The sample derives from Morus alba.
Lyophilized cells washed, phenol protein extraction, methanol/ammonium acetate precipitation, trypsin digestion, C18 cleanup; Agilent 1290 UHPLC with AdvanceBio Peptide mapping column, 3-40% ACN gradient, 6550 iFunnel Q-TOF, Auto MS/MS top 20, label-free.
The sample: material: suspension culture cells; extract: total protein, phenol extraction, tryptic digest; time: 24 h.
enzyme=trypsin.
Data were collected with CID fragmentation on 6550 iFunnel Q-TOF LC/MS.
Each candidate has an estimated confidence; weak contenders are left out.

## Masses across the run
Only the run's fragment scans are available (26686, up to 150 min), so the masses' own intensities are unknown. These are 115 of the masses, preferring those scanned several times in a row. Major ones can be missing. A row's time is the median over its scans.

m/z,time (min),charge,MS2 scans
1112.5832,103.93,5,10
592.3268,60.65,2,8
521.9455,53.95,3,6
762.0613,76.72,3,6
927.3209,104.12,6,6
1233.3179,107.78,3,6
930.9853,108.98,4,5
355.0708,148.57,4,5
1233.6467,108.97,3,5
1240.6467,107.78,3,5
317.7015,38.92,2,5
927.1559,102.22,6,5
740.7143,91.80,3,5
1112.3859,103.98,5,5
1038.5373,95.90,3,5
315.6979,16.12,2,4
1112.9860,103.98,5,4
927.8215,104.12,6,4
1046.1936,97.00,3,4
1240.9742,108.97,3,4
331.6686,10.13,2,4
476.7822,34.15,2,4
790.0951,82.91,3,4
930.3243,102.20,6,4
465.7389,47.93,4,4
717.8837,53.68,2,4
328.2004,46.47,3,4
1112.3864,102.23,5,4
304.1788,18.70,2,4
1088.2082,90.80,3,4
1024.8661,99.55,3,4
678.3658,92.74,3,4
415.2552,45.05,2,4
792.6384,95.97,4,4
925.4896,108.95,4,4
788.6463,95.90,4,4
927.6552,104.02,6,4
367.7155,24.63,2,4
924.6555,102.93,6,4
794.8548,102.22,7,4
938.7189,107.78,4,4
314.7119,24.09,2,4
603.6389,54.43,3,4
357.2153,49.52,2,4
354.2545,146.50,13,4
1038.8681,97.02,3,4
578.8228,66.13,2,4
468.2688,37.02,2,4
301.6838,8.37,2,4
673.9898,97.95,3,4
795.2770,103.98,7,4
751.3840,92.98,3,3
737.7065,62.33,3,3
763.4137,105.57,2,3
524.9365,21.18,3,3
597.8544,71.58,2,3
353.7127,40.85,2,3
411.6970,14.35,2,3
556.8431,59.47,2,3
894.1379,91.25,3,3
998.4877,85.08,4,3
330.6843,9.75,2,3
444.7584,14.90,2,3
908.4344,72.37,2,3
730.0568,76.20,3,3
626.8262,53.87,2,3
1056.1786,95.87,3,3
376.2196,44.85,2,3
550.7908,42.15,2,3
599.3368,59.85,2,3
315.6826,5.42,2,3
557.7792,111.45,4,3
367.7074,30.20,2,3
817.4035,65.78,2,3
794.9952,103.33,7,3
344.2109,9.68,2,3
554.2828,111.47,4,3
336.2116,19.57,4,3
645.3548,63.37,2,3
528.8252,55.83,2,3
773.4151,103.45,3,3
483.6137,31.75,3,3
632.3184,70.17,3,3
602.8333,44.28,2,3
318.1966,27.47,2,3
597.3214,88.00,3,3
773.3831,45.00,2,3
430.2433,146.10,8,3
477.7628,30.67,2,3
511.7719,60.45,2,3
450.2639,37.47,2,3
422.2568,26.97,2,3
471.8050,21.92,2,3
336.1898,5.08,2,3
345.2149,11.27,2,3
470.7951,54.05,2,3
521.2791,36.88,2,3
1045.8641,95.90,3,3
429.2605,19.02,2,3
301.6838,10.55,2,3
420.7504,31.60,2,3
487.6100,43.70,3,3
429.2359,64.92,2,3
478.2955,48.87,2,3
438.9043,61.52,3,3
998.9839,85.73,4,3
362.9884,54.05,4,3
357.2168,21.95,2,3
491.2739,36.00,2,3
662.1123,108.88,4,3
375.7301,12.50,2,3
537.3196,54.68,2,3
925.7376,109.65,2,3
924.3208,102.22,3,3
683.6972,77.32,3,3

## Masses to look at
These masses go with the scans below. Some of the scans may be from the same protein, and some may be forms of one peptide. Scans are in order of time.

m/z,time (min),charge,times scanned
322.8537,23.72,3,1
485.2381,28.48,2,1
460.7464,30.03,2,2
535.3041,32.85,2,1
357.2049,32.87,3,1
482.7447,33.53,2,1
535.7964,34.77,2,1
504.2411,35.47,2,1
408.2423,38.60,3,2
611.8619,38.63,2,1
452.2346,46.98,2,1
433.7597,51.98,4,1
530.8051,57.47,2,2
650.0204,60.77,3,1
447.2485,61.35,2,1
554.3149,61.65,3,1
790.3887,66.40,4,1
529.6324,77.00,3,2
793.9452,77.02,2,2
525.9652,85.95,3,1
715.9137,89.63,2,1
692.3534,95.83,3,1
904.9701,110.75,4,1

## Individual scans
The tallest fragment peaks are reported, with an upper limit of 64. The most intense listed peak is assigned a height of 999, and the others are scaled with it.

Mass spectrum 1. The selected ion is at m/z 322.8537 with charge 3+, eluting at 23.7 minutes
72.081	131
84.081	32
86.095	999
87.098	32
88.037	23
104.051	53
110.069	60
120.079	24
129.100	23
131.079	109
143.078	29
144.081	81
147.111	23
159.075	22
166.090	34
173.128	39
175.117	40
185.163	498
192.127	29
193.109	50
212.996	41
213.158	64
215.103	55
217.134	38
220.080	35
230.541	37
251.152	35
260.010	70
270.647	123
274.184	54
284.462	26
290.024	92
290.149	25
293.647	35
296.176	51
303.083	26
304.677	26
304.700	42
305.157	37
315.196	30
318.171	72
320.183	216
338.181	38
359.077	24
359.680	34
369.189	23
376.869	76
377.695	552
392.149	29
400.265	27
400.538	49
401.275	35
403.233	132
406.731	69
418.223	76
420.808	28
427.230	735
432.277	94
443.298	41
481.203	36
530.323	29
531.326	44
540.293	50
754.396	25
Candidates:
#1 LVDVHEVR [highly likely]
Protein: Acetolactate synthase small subunit (L484_020364, W9RQN9, Morus notabilis)
Fragment assignments: 72.081: immonium V | 86.095: immonium L/I | 87.098: immonium L/I 13C | 110.069: immonium H | 175.117: y1 | 185.163: a2 | 213.158: b2 | 215.103: int VD | 270.647: y4++ | 274.184: y2 | 320.183: y5++ | 338.181: b6-H2O++ | 369.189: y6-NH3++ | 377.695: y6++ | 403.233: y3 | 418.223: y7-H2O++ | 427.230: y7++ | 481.203: int DVHE | 540.293: y4 | 754.396: y6

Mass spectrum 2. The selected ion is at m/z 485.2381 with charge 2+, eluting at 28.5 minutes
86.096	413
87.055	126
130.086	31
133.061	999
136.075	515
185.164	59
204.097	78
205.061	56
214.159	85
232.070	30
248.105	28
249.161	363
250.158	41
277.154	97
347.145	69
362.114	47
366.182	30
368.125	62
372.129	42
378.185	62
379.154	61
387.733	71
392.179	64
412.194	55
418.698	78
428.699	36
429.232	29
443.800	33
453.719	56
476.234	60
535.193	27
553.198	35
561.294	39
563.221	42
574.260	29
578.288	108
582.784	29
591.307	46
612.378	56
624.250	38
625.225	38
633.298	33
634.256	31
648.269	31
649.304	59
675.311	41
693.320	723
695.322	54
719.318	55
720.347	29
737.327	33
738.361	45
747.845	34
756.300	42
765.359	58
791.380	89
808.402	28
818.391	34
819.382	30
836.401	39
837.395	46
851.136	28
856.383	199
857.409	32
Candidates:
#1 LYDSLC(+57.02)AK [highly likely]
Protein: Aspartate aminotransferase (L484_014455, W9QJN2, Morus notabilis)
Fragment assignments: 86.096: immonium L/I | 130.086: y1-NH3 | 136.075: immonium Y | 249.161: a2 | 277.154: b2 | 392.179: b3 | 428.699: y7++ | 476.234: precursor-H2O++ | 578.288: y5 | 675.311: y6-H2O | 693.320: y6 | 856.383: y7

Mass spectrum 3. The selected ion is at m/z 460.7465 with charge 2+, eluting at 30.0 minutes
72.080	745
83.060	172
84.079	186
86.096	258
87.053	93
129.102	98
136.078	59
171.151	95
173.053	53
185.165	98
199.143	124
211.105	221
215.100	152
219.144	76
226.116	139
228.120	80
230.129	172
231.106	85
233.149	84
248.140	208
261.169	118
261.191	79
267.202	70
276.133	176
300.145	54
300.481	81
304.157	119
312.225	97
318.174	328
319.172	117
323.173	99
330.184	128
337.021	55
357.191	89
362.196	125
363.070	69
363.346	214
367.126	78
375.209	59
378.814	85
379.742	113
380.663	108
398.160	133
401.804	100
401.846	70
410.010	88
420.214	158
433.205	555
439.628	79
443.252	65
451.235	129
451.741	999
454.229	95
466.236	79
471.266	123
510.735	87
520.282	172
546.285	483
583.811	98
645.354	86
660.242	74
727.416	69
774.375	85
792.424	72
Candidates:
#1 QFVIDGNK [almost certain]
Protein: ERBB-3 BINDING PROTEIN 1 (L484_012024, W9R290, Morus notabilis)
Fragment assignments: 72.080: immonium V | 86.096: immonium L/I | 129.102: y1-H2O | 173.053: int DG | 248.140: a2 | 276.133: b2 | 318.174: y3 | 357.191: b3-H2O | 433.205: y4 | 451.741: precursor-H2O++ | 471.266: b4-NH3 | 546.285: y5 | 645.354: y6 | 774.375: b7 | 792.424: y7

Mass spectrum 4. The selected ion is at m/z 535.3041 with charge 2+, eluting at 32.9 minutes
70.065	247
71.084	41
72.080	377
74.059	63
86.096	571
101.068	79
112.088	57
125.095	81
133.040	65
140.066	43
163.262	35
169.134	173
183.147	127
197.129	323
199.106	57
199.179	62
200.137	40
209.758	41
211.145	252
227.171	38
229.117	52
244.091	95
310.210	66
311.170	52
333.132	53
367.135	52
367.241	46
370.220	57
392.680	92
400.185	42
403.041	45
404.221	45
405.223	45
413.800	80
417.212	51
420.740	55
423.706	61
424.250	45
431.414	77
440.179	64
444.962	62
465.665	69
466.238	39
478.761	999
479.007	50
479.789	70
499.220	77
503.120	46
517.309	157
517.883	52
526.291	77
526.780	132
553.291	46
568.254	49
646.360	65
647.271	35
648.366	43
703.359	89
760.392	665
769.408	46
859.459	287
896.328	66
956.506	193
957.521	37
Candidates:
#1 IPVGGELQTR [almost certain]
Protein: Polygalacturonase inhibitor (L484_028061, W9SWB8, Morus notabilis)
Fragment assignments: 70.065: immonium P | 72.080: immonium V | 74.059: immonium T | 86.096: immonium L/I | 169.134: int PV-CO | 183.147: a2 | 197.129: int PV | 211.145: b2 | 244.091: int GGE | 310.210: b3 | 311.170: int PVGG | 367.241: b4 | 404.221: y3 | 424.250: b5 | 478.761: y9++ | 517.309: y4 | 526.291: precursor-H2O++ | 526.780: precursor-NH3++ | 553.291: b6 | 646.360: y5 | 648.366: b7-H2O | 760.392: y7 | 859.459: y8 | 956.506: y9

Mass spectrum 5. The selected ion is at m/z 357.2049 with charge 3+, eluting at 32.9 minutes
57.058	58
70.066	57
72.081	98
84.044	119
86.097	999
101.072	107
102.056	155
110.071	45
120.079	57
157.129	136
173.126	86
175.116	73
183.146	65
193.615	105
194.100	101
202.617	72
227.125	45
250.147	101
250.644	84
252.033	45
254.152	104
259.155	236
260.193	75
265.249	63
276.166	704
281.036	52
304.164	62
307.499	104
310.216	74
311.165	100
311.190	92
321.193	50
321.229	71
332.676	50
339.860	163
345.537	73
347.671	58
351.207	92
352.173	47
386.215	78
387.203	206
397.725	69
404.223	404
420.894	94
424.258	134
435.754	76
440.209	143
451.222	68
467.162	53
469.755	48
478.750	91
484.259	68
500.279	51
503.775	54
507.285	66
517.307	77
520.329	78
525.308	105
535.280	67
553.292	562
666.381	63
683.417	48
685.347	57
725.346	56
The same neutral mass as scan 4, in a different charge state and at about the same time. The peaks in common include scan 4's b3, b5, b6, y3 and y4.
Candidates:
#1 IPVGGELQTR [almost certain]
Protein: Polygalacturonase inhibitor (L484_028061, W9SWB8, Morus notabilis)
Fragment assignments: 70.066: immonium P | 72.081: immonium V | 84.044: immonium E-H2O | 86.097: immonium L/I | 102.056: immonium E | 175.116: y1 | 183.146: a2 | 194.100: y3-NH3++ | 202.617: y3++ | 250.644: y4-NH3++ | 259.155: y4++ | 276.166: y2 | 310.216: b3 | 351.207: precursor-H2O+++ | 386.215: y3-H2O | 387.203: y3-NH3 | 404.223: y3 | 424.258: b5 | 440.209: int PVGGE | 469.755: y9-H2O++ | 500.279: y4-NH3 | 517.307: y4 | 535.280: b6-H2O | 553.292: b6 | 666.381: b7

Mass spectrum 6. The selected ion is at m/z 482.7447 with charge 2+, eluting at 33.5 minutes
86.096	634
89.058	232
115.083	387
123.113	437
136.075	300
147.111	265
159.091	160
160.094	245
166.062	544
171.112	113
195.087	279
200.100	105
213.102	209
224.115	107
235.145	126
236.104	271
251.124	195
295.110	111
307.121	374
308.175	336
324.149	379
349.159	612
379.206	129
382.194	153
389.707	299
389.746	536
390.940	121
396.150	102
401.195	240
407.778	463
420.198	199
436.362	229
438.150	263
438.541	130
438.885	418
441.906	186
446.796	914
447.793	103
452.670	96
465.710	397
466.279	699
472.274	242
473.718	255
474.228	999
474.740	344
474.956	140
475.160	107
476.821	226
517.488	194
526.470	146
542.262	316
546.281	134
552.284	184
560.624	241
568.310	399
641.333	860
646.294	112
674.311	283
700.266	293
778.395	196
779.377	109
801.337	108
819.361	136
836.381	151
Candidates:
#1 WHVYMTK [highly likely]
Protein: Aspartate aminotransferase (L484_014455, W9QJN2, Morus notabilis)
Fragment assignments: 136.075: immonium Y | 147.111: y1 | 159.091: immonium W | 324.149: b2 | 379.206: y3 | 389.707: y6++ | 474.228: precursor-NH3++ | 542.262: y4 | 641.333: y5 | 778.395: y6

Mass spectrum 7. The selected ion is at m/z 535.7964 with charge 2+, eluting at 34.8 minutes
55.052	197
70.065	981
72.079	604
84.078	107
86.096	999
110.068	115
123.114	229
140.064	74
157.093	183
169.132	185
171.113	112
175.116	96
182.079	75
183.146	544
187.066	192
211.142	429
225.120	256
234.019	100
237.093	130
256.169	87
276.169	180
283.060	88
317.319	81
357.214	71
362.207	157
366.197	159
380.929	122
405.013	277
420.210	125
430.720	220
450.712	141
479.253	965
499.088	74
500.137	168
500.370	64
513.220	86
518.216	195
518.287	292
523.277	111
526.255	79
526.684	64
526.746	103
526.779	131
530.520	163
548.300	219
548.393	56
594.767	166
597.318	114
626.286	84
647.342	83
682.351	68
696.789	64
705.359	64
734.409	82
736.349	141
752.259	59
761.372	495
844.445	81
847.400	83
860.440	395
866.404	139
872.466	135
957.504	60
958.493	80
Relative to scan 4, this peptide measures about 0.98 Da heavier. The peaks in common include scan 4's b2. Moved by the same mass: that scan's y4 to 518.287, y5 to 647.342, y7 to 761.372, y8 to 860.440, y9 to 957.504.
Candidates:
#1 IPVGGELQ(+0.98)TR [almost certain]
Protein: Polygalacturonase inhibitor (L484_028061, W9SWB8, Morus notabilis)
Fragment assignments: 70.065: immonium P | 72.079: immonium V | 86.096: immonium L/I | 175.116: y1 | 183.146: a2 | 211.142: b2 | 276.169: y2 | 430.720: y8++ | 479.253: y9++ | 518.287: y4 | 526.779: precursor-H2O++ | 647.342: y5 | 761.372: y7 | 860.440: y8 | 957.504: y9

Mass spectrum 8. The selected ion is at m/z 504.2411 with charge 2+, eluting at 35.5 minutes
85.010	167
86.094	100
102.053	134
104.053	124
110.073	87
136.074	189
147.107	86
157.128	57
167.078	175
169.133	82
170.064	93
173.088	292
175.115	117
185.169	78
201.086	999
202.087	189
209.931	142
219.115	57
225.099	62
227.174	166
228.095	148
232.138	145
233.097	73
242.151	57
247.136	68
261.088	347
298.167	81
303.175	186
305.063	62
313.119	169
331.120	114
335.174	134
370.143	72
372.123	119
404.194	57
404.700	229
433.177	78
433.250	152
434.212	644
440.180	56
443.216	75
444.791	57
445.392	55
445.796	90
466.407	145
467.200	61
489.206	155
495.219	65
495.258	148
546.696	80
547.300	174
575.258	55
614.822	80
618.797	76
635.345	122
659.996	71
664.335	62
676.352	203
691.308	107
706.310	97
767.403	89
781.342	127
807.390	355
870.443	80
Candidates:
#1 AEMELMAGR [highly likely]
Protein: Aspartate aminotransferase (L484_014455, W9QJN2, Morus notabilis)
Fragment assignments: 86.094: immonium L/I | 104.053: immonium M | 201.086: b2 | 232.138: y2 | 303.175: y3 | 404.194: y7++ | 434.212: y4 | 547.300: y5 | 676.352: y6 | 807.390: y7

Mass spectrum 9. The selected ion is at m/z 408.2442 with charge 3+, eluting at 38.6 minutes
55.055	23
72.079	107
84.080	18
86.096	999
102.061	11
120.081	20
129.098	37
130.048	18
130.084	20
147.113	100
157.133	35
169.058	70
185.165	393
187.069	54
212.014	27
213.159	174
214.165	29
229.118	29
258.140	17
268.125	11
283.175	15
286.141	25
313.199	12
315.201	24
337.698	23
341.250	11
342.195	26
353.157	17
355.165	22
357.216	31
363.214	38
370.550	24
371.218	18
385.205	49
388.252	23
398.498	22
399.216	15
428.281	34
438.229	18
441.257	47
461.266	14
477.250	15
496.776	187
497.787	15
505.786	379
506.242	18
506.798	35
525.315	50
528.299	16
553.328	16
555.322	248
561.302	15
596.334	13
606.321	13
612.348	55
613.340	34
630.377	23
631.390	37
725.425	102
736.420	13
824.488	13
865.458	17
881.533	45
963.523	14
Candidates:
#1 IVEGVLSHQLK [almost certain]
Protein: ERBB-3 BINDING PROTEIN 1 (L484_012024, W9R290, Morus notabilis)
Fragment assignments: 72.079: immonium V | 84.080: immonium K-NH3 | 86.096: immonium L/I | 130.084: y1-NH3 | 147.113: y1 | 185.165: a2 | 213.159: b2 | 229.118: int VE | 286.141: int VEG | 353.157: int SHQ | 363.214: y6++ | 370.550: y10+++ | 385.205: int VEGV | 388.252: y3 | 399.216: b4 | 441.257: y8++ | 496.776: y9-H2O++ | 505.786: y9++ | 525.315: y4 | 555.322: y10++ | 612.348: y5 | 725.425: y6 | 824.488: y7 | 881.533: y8 | 963.523: b9

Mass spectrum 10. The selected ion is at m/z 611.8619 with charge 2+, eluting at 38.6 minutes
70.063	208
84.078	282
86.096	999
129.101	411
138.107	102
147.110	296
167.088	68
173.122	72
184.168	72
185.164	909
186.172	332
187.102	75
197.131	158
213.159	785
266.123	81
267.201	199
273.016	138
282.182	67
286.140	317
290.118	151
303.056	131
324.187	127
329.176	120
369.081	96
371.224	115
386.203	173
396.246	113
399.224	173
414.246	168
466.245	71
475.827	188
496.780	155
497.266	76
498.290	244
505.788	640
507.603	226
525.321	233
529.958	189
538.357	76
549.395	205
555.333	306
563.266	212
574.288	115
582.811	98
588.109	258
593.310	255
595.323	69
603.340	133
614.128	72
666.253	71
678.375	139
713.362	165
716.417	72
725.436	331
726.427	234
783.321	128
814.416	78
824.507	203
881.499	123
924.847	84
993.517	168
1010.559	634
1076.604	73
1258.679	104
The same neutral mass as scan 9, in a different charge state and at about the same time. The peaks in common include scan 9's b2, b4, y1, y4, y6, y7 and y9++.
Candidates:
#1 IVEGVLSHQLK [almost certain]
Protein: ERBB-3 BINDING PROTEIN 1 (L484_012024, W9R290, Morus notabilis)
Fragment assignments: 86.096: immonium L/I | 129.101: y1-H2O | 147.110: y1 | 185.164: a2 | 213.159: b2 | 266.123: int HQ | 286.140: int VEG | 324.187: b3-H2O | 371.224: y3-NH3 | 399.224: b4 | 496.780: y9-H2O++ | 497.266: y9-NH3++ | 498.290: b5 | 505.788: y9++ | 525.321: y4 | 595.323: y5-NH3 | 603.340: precursor-NH3++ | 725.436: y6 | 824.507: y7 | 993.517: y9-NH3 | 1010.559: y9 | 1076.604: b10

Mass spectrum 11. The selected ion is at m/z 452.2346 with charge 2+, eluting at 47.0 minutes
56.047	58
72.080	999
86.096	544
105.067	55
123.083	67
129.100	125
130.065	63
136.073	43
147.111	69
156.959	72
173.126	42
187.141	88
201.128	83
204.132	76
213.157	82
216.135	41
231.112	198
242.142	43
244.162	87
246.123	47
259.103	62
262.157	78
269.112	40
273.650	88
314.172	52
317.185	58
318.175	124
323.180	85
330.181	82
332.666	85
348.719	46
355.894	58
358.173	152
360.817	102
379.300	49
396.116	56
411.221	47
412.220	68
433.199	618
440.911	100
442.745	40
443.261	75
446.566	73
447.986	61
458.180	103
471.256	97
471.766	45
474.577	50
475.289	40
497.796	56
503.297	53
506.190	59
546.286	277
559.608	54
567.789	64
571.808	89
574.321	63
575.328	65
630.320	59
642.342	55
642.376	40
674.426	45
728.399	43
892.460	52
Compared with scan 3, this peptide measures about 17.02 Da lighter. Shared peaks include that scan's y3, y4 and y5. Shifted by that mass: scan 3's b2 to 259.103.
Candidates:
#1 (-17.03)-QFVIDGNK [almost certain]
Protein: ERBB-3 BINDING PROTEIN 1 (L484_012024, W9R290, Morus notabilis)
Fragment assignments: 72.080: immonium V | 86.096: immonium L/I | 129.100: y1-H2O | 147.111: y1 | 213.157: int VI | 231.112: a2 | 259.103: b2 | 273.650: y5++ | 314.172: y6-H2O++ | 318.175: y3 | 323.180: y6++ | 330.181: a3 | 358.173: b3 | 433.199: y4 | 443.261: a4 | 471.256: b4 | 546.286: y5

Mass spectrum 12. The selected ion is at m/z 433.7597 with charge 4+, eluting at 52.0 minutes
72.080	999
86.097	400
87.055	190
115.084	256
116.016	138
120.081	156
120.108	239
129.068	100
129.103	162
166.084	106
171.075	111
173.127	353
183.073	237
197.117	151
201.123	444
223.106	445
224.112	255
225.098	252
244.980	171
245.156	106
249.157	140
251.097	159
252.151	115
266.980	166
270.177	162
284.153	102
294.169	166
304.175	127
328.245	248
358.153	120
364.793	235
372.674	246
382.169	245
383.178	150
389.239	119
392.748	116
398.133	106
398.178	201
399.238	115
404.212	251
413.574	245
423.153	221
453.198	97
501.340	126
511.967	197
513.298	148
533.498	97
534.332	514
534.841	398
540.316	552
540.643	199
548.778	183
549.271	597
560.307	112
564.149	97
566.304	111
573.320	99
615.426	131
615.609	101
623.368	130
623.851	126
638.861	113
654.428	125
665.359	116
Candidates:
#1 LSHLDVAGRPVVVLEK [highly likely]
Protein: Dolichyl-diphosphooligosaccharide--protein glycosyltransferase subunit 1 (L484_024822, W9QWG2, Morus notabilis)
Fragment assignments: 72.080: immonium V | 86.097: immonium L/I | 129.103: y1-H2O | 173.127: a2 | 201.123: b2 | 389.239: y3 | 534.332: y10++ | 540.316: y15+++ | 573.320: b11++ | 665.359: b6

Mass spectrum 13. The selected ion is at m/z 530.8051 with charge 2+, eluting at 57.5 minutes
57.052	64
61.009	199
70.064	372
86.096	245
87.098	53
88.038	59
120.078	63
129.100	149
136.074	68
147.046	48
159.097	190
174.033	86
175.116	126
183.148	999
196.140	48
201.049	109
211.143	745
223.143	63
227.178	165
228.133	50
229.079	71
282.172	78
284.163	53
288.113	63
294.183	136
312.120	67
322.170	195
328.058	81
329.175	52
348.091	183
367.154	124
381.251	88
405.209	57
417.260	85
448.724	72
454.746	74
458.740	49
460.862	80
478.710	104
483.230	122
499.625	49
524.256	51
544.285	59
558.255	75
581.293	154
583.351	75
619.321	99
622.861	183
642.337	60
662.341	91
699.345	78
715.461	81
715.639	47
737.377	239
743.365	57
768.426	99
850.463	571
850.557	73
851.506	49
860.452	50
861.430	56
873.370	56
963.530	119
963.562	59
Candidates:
#1 PILGVSEAFK [almost certain]
Protein: Aspartate aminotransferase (L484_014455, W9QJN2, Morus notabilis)
Fragment assignments: 70.064: immonium P | 86.096: immonium L/I | 87.098: immonium L/I 13C | 120.078: immonium F | 183.148: a2 | 211.143: b2 | 227.178: int IL | 294.183: y2 | 381.251: b4 | 581.293: y5 | 662.341: y6-H2O | 737.377: y7 | 850.463: y8 | 963.562: y9

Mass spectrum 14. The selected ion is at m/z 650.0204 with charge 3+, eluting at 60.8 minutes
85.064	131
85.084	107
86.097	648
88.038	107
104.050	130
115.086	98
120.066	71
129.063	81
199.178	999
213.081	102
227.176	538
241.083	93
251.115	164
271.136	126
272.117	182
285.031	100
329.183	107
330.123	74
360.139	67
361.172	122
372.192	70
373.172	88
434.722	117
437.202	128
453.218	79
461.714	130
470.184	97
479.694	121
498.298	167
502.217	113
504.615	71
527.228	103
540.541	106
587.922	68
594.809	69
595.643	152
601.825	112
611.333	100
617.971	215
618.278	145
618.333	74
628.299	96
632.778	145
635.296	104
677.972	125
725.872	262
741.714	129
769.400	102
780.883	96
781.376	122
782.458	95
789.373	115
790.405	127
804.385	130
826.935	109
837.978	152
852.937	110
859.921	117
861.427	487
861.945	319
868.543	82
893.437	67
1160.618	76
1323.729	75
Candidates: no reliable match

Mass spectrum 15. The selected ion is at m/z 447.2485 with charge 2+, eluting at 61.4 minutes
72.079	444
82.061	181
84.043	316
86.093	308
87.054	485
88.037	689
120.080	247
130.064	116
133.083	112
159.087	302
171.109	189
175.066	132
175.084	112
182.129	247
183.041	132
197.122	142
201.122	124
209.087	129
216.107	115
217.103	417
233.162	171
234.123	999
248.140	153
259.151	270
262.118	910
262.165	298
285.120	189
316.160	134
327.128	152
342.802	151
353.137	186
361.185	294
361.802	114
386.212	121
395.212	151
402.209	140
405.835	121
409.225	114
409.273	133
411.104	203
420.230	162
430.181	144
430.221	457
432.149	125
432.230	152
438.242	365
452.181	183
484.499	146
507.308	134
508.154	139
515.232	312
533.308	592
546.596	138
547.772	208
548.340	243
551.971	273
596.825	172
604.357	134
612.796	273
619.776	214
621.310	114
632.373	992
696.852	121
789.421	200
Candidates:
#1 NFVLSWK [more likely than not]
Protein: alpha-D-xyloside xylohydrolase (L484_014667, W9SB70, Morus notabilis), if the peptide is right
Fragment assignments: 72.079: immonium V | 87.054: a1 | 120.080: immonium F | 234.123: a2 | 262.118: b2 | 316.160: y2-NH3 | 361.185: b3 | 402.209: y3-H2O | 420.230: y3 | 438.242: precursor-H2O++ | 533.308: y4 | 632.373: y5

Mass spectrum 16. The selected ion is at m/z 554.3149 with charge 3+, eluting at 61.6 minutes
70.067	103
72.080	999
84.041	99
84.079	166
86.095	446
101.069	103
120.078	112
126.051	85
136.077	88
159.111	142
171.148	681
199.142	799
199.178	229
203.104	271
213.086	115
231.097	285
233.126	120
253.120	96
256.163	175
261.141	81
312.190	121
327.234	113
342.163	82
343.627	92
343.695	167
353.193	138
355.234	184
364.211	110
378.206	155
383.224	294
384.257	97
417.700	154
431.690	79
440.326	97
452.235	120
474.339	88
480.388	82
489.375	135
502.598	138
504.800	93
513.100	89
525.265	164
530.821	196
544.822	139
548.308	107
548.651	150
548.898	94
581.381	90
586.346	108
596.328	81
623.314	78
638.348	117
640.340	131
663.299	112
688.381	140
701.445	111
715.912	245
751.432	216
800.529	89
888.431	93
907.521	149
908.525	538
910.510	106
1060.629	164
Candidates:
#1 TEELQPYVLDVVKK [highly likely]
Protein: Aspartate aminotransferase (L484_014455, W9QJN2, Morus notabilis)
Fragment assignments: 70.067: immonium P | 72.080: immonium V | 84.079: immonium K-NH3 | 86.095: immonium L/I | 101.069: immonium Q | 136.077: immonium Y | 203.104: a2 | 213.086: b2-H2O | 231.097: b2 | 530.821: y9++ | 548.308: precursor-H2O+++ | 586.346: y10-NH3++ | 701.445: y6 | 715.912: y12++ | 800.529: y7 | 1060.629: y9

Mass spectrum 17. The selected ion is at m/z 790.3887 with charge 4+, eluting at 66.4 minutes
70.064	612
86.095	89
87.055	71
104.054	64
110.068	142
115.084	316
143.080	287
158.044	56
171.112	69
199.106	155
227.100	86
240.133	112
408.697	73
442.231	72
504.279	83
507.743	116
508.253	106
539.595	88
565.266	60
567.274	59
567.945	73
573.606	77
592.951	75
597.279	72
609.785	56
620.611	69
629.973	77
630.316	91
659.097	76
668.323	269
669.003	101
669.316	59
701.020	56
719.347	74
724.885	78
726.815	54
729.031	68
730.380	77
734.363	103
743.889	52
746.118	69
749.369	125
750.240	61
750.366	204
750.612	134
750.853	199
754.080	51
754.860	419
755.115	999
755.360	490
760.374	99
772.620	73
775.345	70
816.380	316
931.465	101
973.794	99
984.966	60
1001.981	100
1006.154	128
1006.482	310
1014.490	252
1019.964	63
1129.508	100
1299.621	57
Candidates:
#1 AAPEGSFVLLHGC(+57.02)AHNPTGIDPTPEQWEK [highly likely]
Protein: Aspartate aminotransferase (L484_014455, W9QJN2, Morus notabilis)
Fragment assignments: 70.064: immonium P | 86.095: immonium L/I | 87.055: immonium N | 143.080: b2 | 240.133: b3 | 408.697: y6++ | 507.743: y8++ | 565.266: y9++ | 719.347: y5 | 749.369: y13++ | 754.860: y27++++ | 755.115: y27++++ 13C | 755.360: y27++++ 13C2 | 772.620: y28++++ | 816.380: y6 | 973.794: y26+++ | 1006.154: y27+++ | 1006.482: b20-H2O++ | 1014.490: y8 | 1129.508: y9 | 1299.621: y11

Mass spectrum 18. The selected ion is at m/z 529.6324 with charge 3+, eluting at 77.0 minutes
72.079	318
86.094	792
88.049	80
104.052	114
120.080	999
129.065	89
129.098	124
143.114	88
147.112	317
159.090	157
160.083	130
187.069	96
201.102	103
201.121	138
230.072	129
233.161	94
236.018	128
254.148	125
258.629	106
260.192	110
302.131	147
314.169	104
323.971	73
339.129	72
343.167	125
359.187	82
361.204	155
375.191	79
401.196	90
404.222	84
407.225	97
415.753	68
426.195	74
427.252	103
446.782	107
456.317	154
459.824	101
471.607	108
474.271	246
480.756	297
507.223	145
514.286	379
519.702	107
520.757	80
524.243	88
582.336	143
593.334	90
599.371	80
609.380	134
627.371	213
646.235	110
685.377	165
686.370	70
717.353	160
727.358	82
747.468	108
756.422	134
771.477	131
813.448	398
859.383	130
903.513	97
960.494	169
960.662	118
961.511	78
Candidates:
#1 VTAELLFGADNPVIK [almost certain]
Protein: Aspartate aminotransferase (L484_014455, W9QJN2, Morus notabilis)
Fragment assignments: 72.079: immonium V | 86.094: immonium L/I | 120.080: immonium F | 129.065: int GA | 147.112: y1 | 187.069: int AD | 201.121: b2 | 254.148: b3-H2O | 260.192: y2 | 302.131: int TAE | 314.169: int AEL | 401.196: b4 | 407.225: y8++ | 426.195: int DNPV | 427.252: int AELL | 456.317: y4 | 480.756: y9++ | 514.286: b5 | 599.371: a6 | 627.371: b6 | 685.377: y6 | 756.422: y7 | 813.448: y8

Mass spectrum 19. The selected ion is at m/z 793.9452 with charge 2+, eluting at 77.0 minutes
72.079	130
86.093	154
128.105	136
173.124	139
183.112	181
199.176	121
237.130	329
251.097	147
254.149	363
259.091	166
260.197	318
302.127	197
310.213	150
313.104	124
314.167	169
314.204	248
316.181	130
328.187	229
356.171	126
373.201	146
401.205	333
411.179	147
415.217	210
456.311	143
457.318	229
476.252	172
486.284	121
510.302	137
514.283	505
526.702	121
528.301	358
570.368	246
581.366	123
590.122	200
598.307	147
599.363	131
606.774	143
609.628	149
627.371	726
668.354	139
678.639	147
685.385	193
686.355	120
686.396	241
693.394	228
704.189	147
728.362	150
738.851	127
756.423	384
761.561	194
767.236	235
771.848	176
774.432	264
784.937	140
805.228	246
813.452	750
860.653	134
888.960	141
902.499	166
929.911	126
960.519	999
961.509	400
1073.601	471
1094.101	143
The same neutral mass as scan 18, at another charge and at about the same time. The peaks in common include that scan's b4, b5, b6, y2, y4, y6, y7 and y8.
Candidates:
#1 VTAELLFGADNPVIK [almost certain]
Protein: Aspartate aminotransferase (L484_014455, W9QJN2, Morus notabilis)
Fragment assignments: 72.079: immonium V | 183.112: b2-H2O | 254.149: b3-H2O | 260.197: y2 | 310.213: int PVI | 401.205: b4 | 415.217: int TAEL | 456.311: y4 | 514.283: b5 | 528.301: y10-H2O++ | 570.368: y5 | 627.371: b6 | 668.354: y6-NH3 | 685.385: y6 | 756.423: y7 | 774.432: b7 | 784.937: precursor-H2O++ | 813.452: y8 | 902.499: b9 | 960.519: y9 | 1073.601: y10

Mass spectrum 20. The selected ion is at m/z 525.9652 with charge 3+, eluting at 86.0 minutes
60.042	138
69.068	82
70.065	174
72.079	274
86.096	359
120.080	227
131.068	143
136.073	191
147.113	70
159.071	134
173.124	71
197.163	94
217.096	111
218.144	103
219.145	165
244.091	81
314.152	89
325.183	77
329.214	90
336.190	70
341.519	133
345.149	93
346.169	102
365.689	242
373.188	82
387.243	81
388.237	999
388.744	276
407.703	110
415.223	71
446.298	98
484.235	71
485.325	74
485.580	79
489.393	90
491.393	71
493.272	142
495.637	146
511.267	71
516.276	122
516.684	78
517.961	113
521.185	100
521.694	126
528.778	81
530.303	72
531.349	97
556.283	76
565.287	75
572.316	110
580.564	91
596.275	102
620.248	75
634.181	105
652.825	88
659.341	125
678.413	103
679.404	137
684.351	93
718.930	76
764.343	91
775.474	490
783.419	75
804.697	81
Candidates:
#1 VFSVPEAAPFTAVLK [almost certain]
Protein: Ubiquitin-fold modifier 1 (L484_020152, W9R9V6, Morus notabilis)
Fragment assignments: 70.065: immonium P | 72.079: immonium V | 86.096: immonium L/I | 120.080: immonium F | 147.113: y1 | 219.145: a2 | 388.237: y7++ | 530.303: b5 | 531.349: y5 | 572.316: y11++ | 659.341: b6 | 678.413: y6 | 775.474: y7 | 783.419: b8-H2O

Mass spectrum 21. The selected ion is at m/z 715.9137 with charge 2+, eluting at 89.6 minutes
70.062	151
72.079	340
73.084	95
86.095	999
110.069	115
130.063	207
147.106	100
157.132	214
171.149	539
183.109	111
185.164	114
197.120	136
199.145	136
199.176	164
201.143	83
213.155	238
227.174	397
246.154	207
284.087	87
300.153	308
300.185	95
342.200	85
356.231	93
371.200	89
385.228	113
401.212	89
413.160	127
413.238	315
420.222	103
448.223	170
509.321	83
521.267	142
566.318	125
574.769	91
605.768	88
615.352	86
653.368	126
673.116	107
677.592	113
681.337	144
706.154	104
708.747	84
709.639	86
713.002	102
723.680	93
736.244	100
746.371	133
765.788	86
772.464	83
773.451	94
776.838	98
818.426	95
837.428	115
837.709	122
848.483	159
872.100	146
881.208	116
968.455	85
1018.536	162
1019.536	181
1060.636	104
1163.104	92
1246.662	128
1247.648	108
Candidates:
#1 VVGDLVTLLTLC(+57.02)K [highly likely]
Protein: argininosuccinate lyase (L484_002897, W9QBK2, Morus notabilis)
Fragment assignments: 72.079: immonium V | 86.095: immonium L/I | 171.149: a2 | 199.145: b2 | 420.222: y3 | 521.267: y4 | 848.483: y7 | 1060.636: y9

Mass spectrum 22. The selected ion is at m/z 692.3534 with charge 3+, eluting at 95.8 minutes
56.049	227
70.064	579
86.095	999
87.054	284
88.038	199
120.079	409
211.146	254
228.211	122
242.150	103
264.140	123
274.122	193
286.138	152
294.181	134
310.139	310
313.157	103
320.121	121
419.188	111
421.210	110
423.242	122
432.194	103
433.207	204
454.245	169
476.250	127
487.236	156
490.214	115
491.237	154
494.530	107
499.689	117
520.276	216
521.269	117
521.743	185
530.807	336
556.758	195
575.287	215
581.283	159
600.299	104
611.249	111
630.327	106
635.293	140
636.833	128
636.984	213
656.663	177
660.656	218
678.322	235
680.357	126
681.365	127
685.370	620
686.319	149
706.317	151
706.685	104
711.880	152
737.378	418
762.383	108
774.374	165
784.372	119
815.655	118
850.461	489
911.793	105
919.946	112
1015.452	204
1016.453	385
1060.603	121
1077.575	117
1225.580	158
Against scan 13, the neutral mass is about 1014.44 Da heavier. Shared peaks include that scan's y2, y5, y7 and y8. Shifted by that mass: that scan's b2 to 1225.580 (b12 here).
Candidates:
#1 FDGIAMAPPDPILGVSEAFK [almost certain]
Protein: Aspartate aminotransferase (L484_014455, W9QJN2, Morus notabilis)
Fragment assignments: 70.064: immonium P | 86.095: immonium L/I | 88.038: immonium D | 120.079: immonium F | 242.150: int GIA | 274.122: int AMA | 286.138: int DGI | 294.181: y2 | 310.139: int PPD | 320.121: b3 | 433.207: b4 | 476.250: y4-H2O | 520.276: int PPDPI | 530.807: y10++ | 581.283: y5 | 635.293: b6 | 678.322: a7 | 680.357: y6 | 685.370: y13++ | 706.317: b7 | 711.880: y14-H2O++ | 737.378: y7 | 850.461: y8 | 1015.452: b10 | 1060.603: y10 | 1225.580: b12

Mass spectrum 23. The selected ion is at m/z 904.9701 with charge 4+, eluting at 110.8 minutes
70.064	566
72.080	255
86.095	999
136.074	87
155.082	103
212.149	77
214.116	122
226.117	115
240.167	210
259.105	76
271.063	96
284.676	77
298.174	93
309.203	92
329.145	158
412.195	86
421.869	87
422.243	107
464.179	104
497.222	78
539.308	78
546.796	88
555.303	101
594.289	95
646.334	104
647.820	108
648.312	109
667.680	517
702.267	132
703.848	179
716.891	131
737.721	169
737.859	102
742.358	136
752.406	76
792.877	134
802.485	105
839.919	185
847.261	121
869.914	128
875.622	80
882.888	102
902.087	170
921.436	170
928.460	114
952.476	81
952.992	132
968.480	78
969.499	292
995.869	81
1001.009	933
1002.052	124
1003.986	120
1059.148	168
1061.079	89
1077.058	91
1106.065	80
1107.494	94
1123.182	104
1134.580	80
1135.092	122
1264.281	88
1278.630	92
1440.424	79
Candidates:
#1 VNDLFLNYADLAGPIPPQVGDLPYLETLM(+15.99)FHK [highly likely]
Protein: Polygalacturonase inhibitor (L484_028061, W9SWB8, Morus notabilis)
Fragment assignments: 70.064: immonium P | 72.080: immonium V | 86.095: immonium L/I | 136.074: immonium Y | 214.116: b2 | 226.117: int PQ | 329.145: b3 | 647.820: y10++ | 667.680: y17+++ | 737.721: y19+++ | 839.919: y14++ | 921.436: y7 | 952.476: y16++ | 1001.009: y17++ | 1106.065: y19++ | 1134.580: y20++ | 1135.092: y20++ 13C | 1278.630: b11

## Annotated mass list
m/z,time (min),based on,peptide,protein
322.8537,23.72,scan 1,LVDVHEVR,Acetolactate synthase small subunit (W9RQN9)
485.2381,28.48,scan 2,LYDSLC(+57.02)AK,Aspartate aminotransferase (W9QJN2)
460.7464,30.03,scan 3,QFVIDGNK,ERBB-3 BINDING PROTEIN 1 (W9R290)
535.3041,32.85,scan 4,IPVGGELQTR,Polygalacturonase inhibitor (W9SWB8)
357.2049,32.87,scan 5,IPVGGELQTR,Polygalacturonase inhibitor (W9SWB8)
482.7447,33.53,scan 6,WHVYMTK,Aspartate aminotransferase (W9QJN2)
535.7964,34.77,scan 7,IPVGGELQ(+0.98)TR,Polygalacturonase inhibitor (W9SWB8)
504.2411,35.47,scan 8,AEMELMAGR,Aspartate aminotransferase (W9QJN2)
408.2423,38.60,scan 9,IVEGVLSHQLK,ERBB-3 BINDING PROTEIN 1 (W9R290)
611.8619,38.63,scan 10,IVEGVLSHQLK,ERBB-3 BINDING PROTEIN 1 (W9R290)
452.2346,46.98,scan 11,(-17.03)-QFVIDGNK,ERBB-3 BINDING PROTEIN 1 (W9R290)
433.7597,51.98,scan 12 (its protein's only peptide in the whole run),LSHLDVAGRPVVVLEK,Dolichyl-diphosphooligosaccharide--protein glycosyltransferase subunit 1 (W9QWG2) (rests on one peptide)
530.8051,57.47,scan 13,PILGVSEAFK,Aspartate aminotransferase (W9QJN2)
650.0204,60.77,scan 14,unknown,-
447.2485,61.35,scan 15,NFVLSWK (uncertain),"alpha-D-xyloside xylohydrolase (W9SB70), if the peptide is right"
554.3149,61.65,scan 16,TEELQPYVLDVVKK,Aspartate aminotransferase (W9QJN2)
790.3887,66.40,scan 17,AAPEGSFVLLHGC(+57.02)AHNPTGIDPTPEQWEK,Aspartate aminotransferase (W9QJN2)
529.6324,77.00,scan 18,VTAELLFGADNPVIK,Aspartate aminotransferase (W9QJN2)
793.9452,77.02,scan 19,VTAELLFGADNPVIK,Aspartate aminotransferase (W9QJN2)
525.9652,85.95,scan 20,VFSVPEAAPFTAVLK,Ubiquitin-fold modifier 1 (W9R9V6)
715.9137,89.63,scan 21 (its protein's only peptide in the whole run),VVGDLVTLLTLC(+57.02)K,argininosuccinate lyase (W9QBK2) (rests on one peptide)
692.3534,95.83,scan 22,FDGIAMAPPDPILGVSEAFK,Aspartate aminotransferase (W9QJN2)
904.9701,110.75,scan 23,VNDLFLNYADLAGPIPPQVGDLPYLETLM(+15.99)FHK,Polygalacturonase inhibitor (W9SWB8)

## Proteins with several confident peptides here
- Scans 2, 6, 8, 13, 16, 17, 18, 19 and 22: 8 peptides of Aspartate aminotransferase (L484_014455, W9QJN2, Morus notabilis). These scans cover residues 66-85, 102-115, 157-171, 248-276, 390-398, 406-413 and 447-453 of its 482 residues.
- Scans 3, 9, 10 and 11: 2 peptides of ERBB-3 BINDING PROTEIN 1 (L484_012024, W9R290, Morus notabilis). These scans cover residues 208-226 of its 424 residues.
- Scans 4, 5, 7 and 23: 2 peptides of Polygalacturonase inhibitor (L484_028061, W9SWB8, Morus notabilis). These scans cover residues 72-103 and 302-311 of its 332 residues.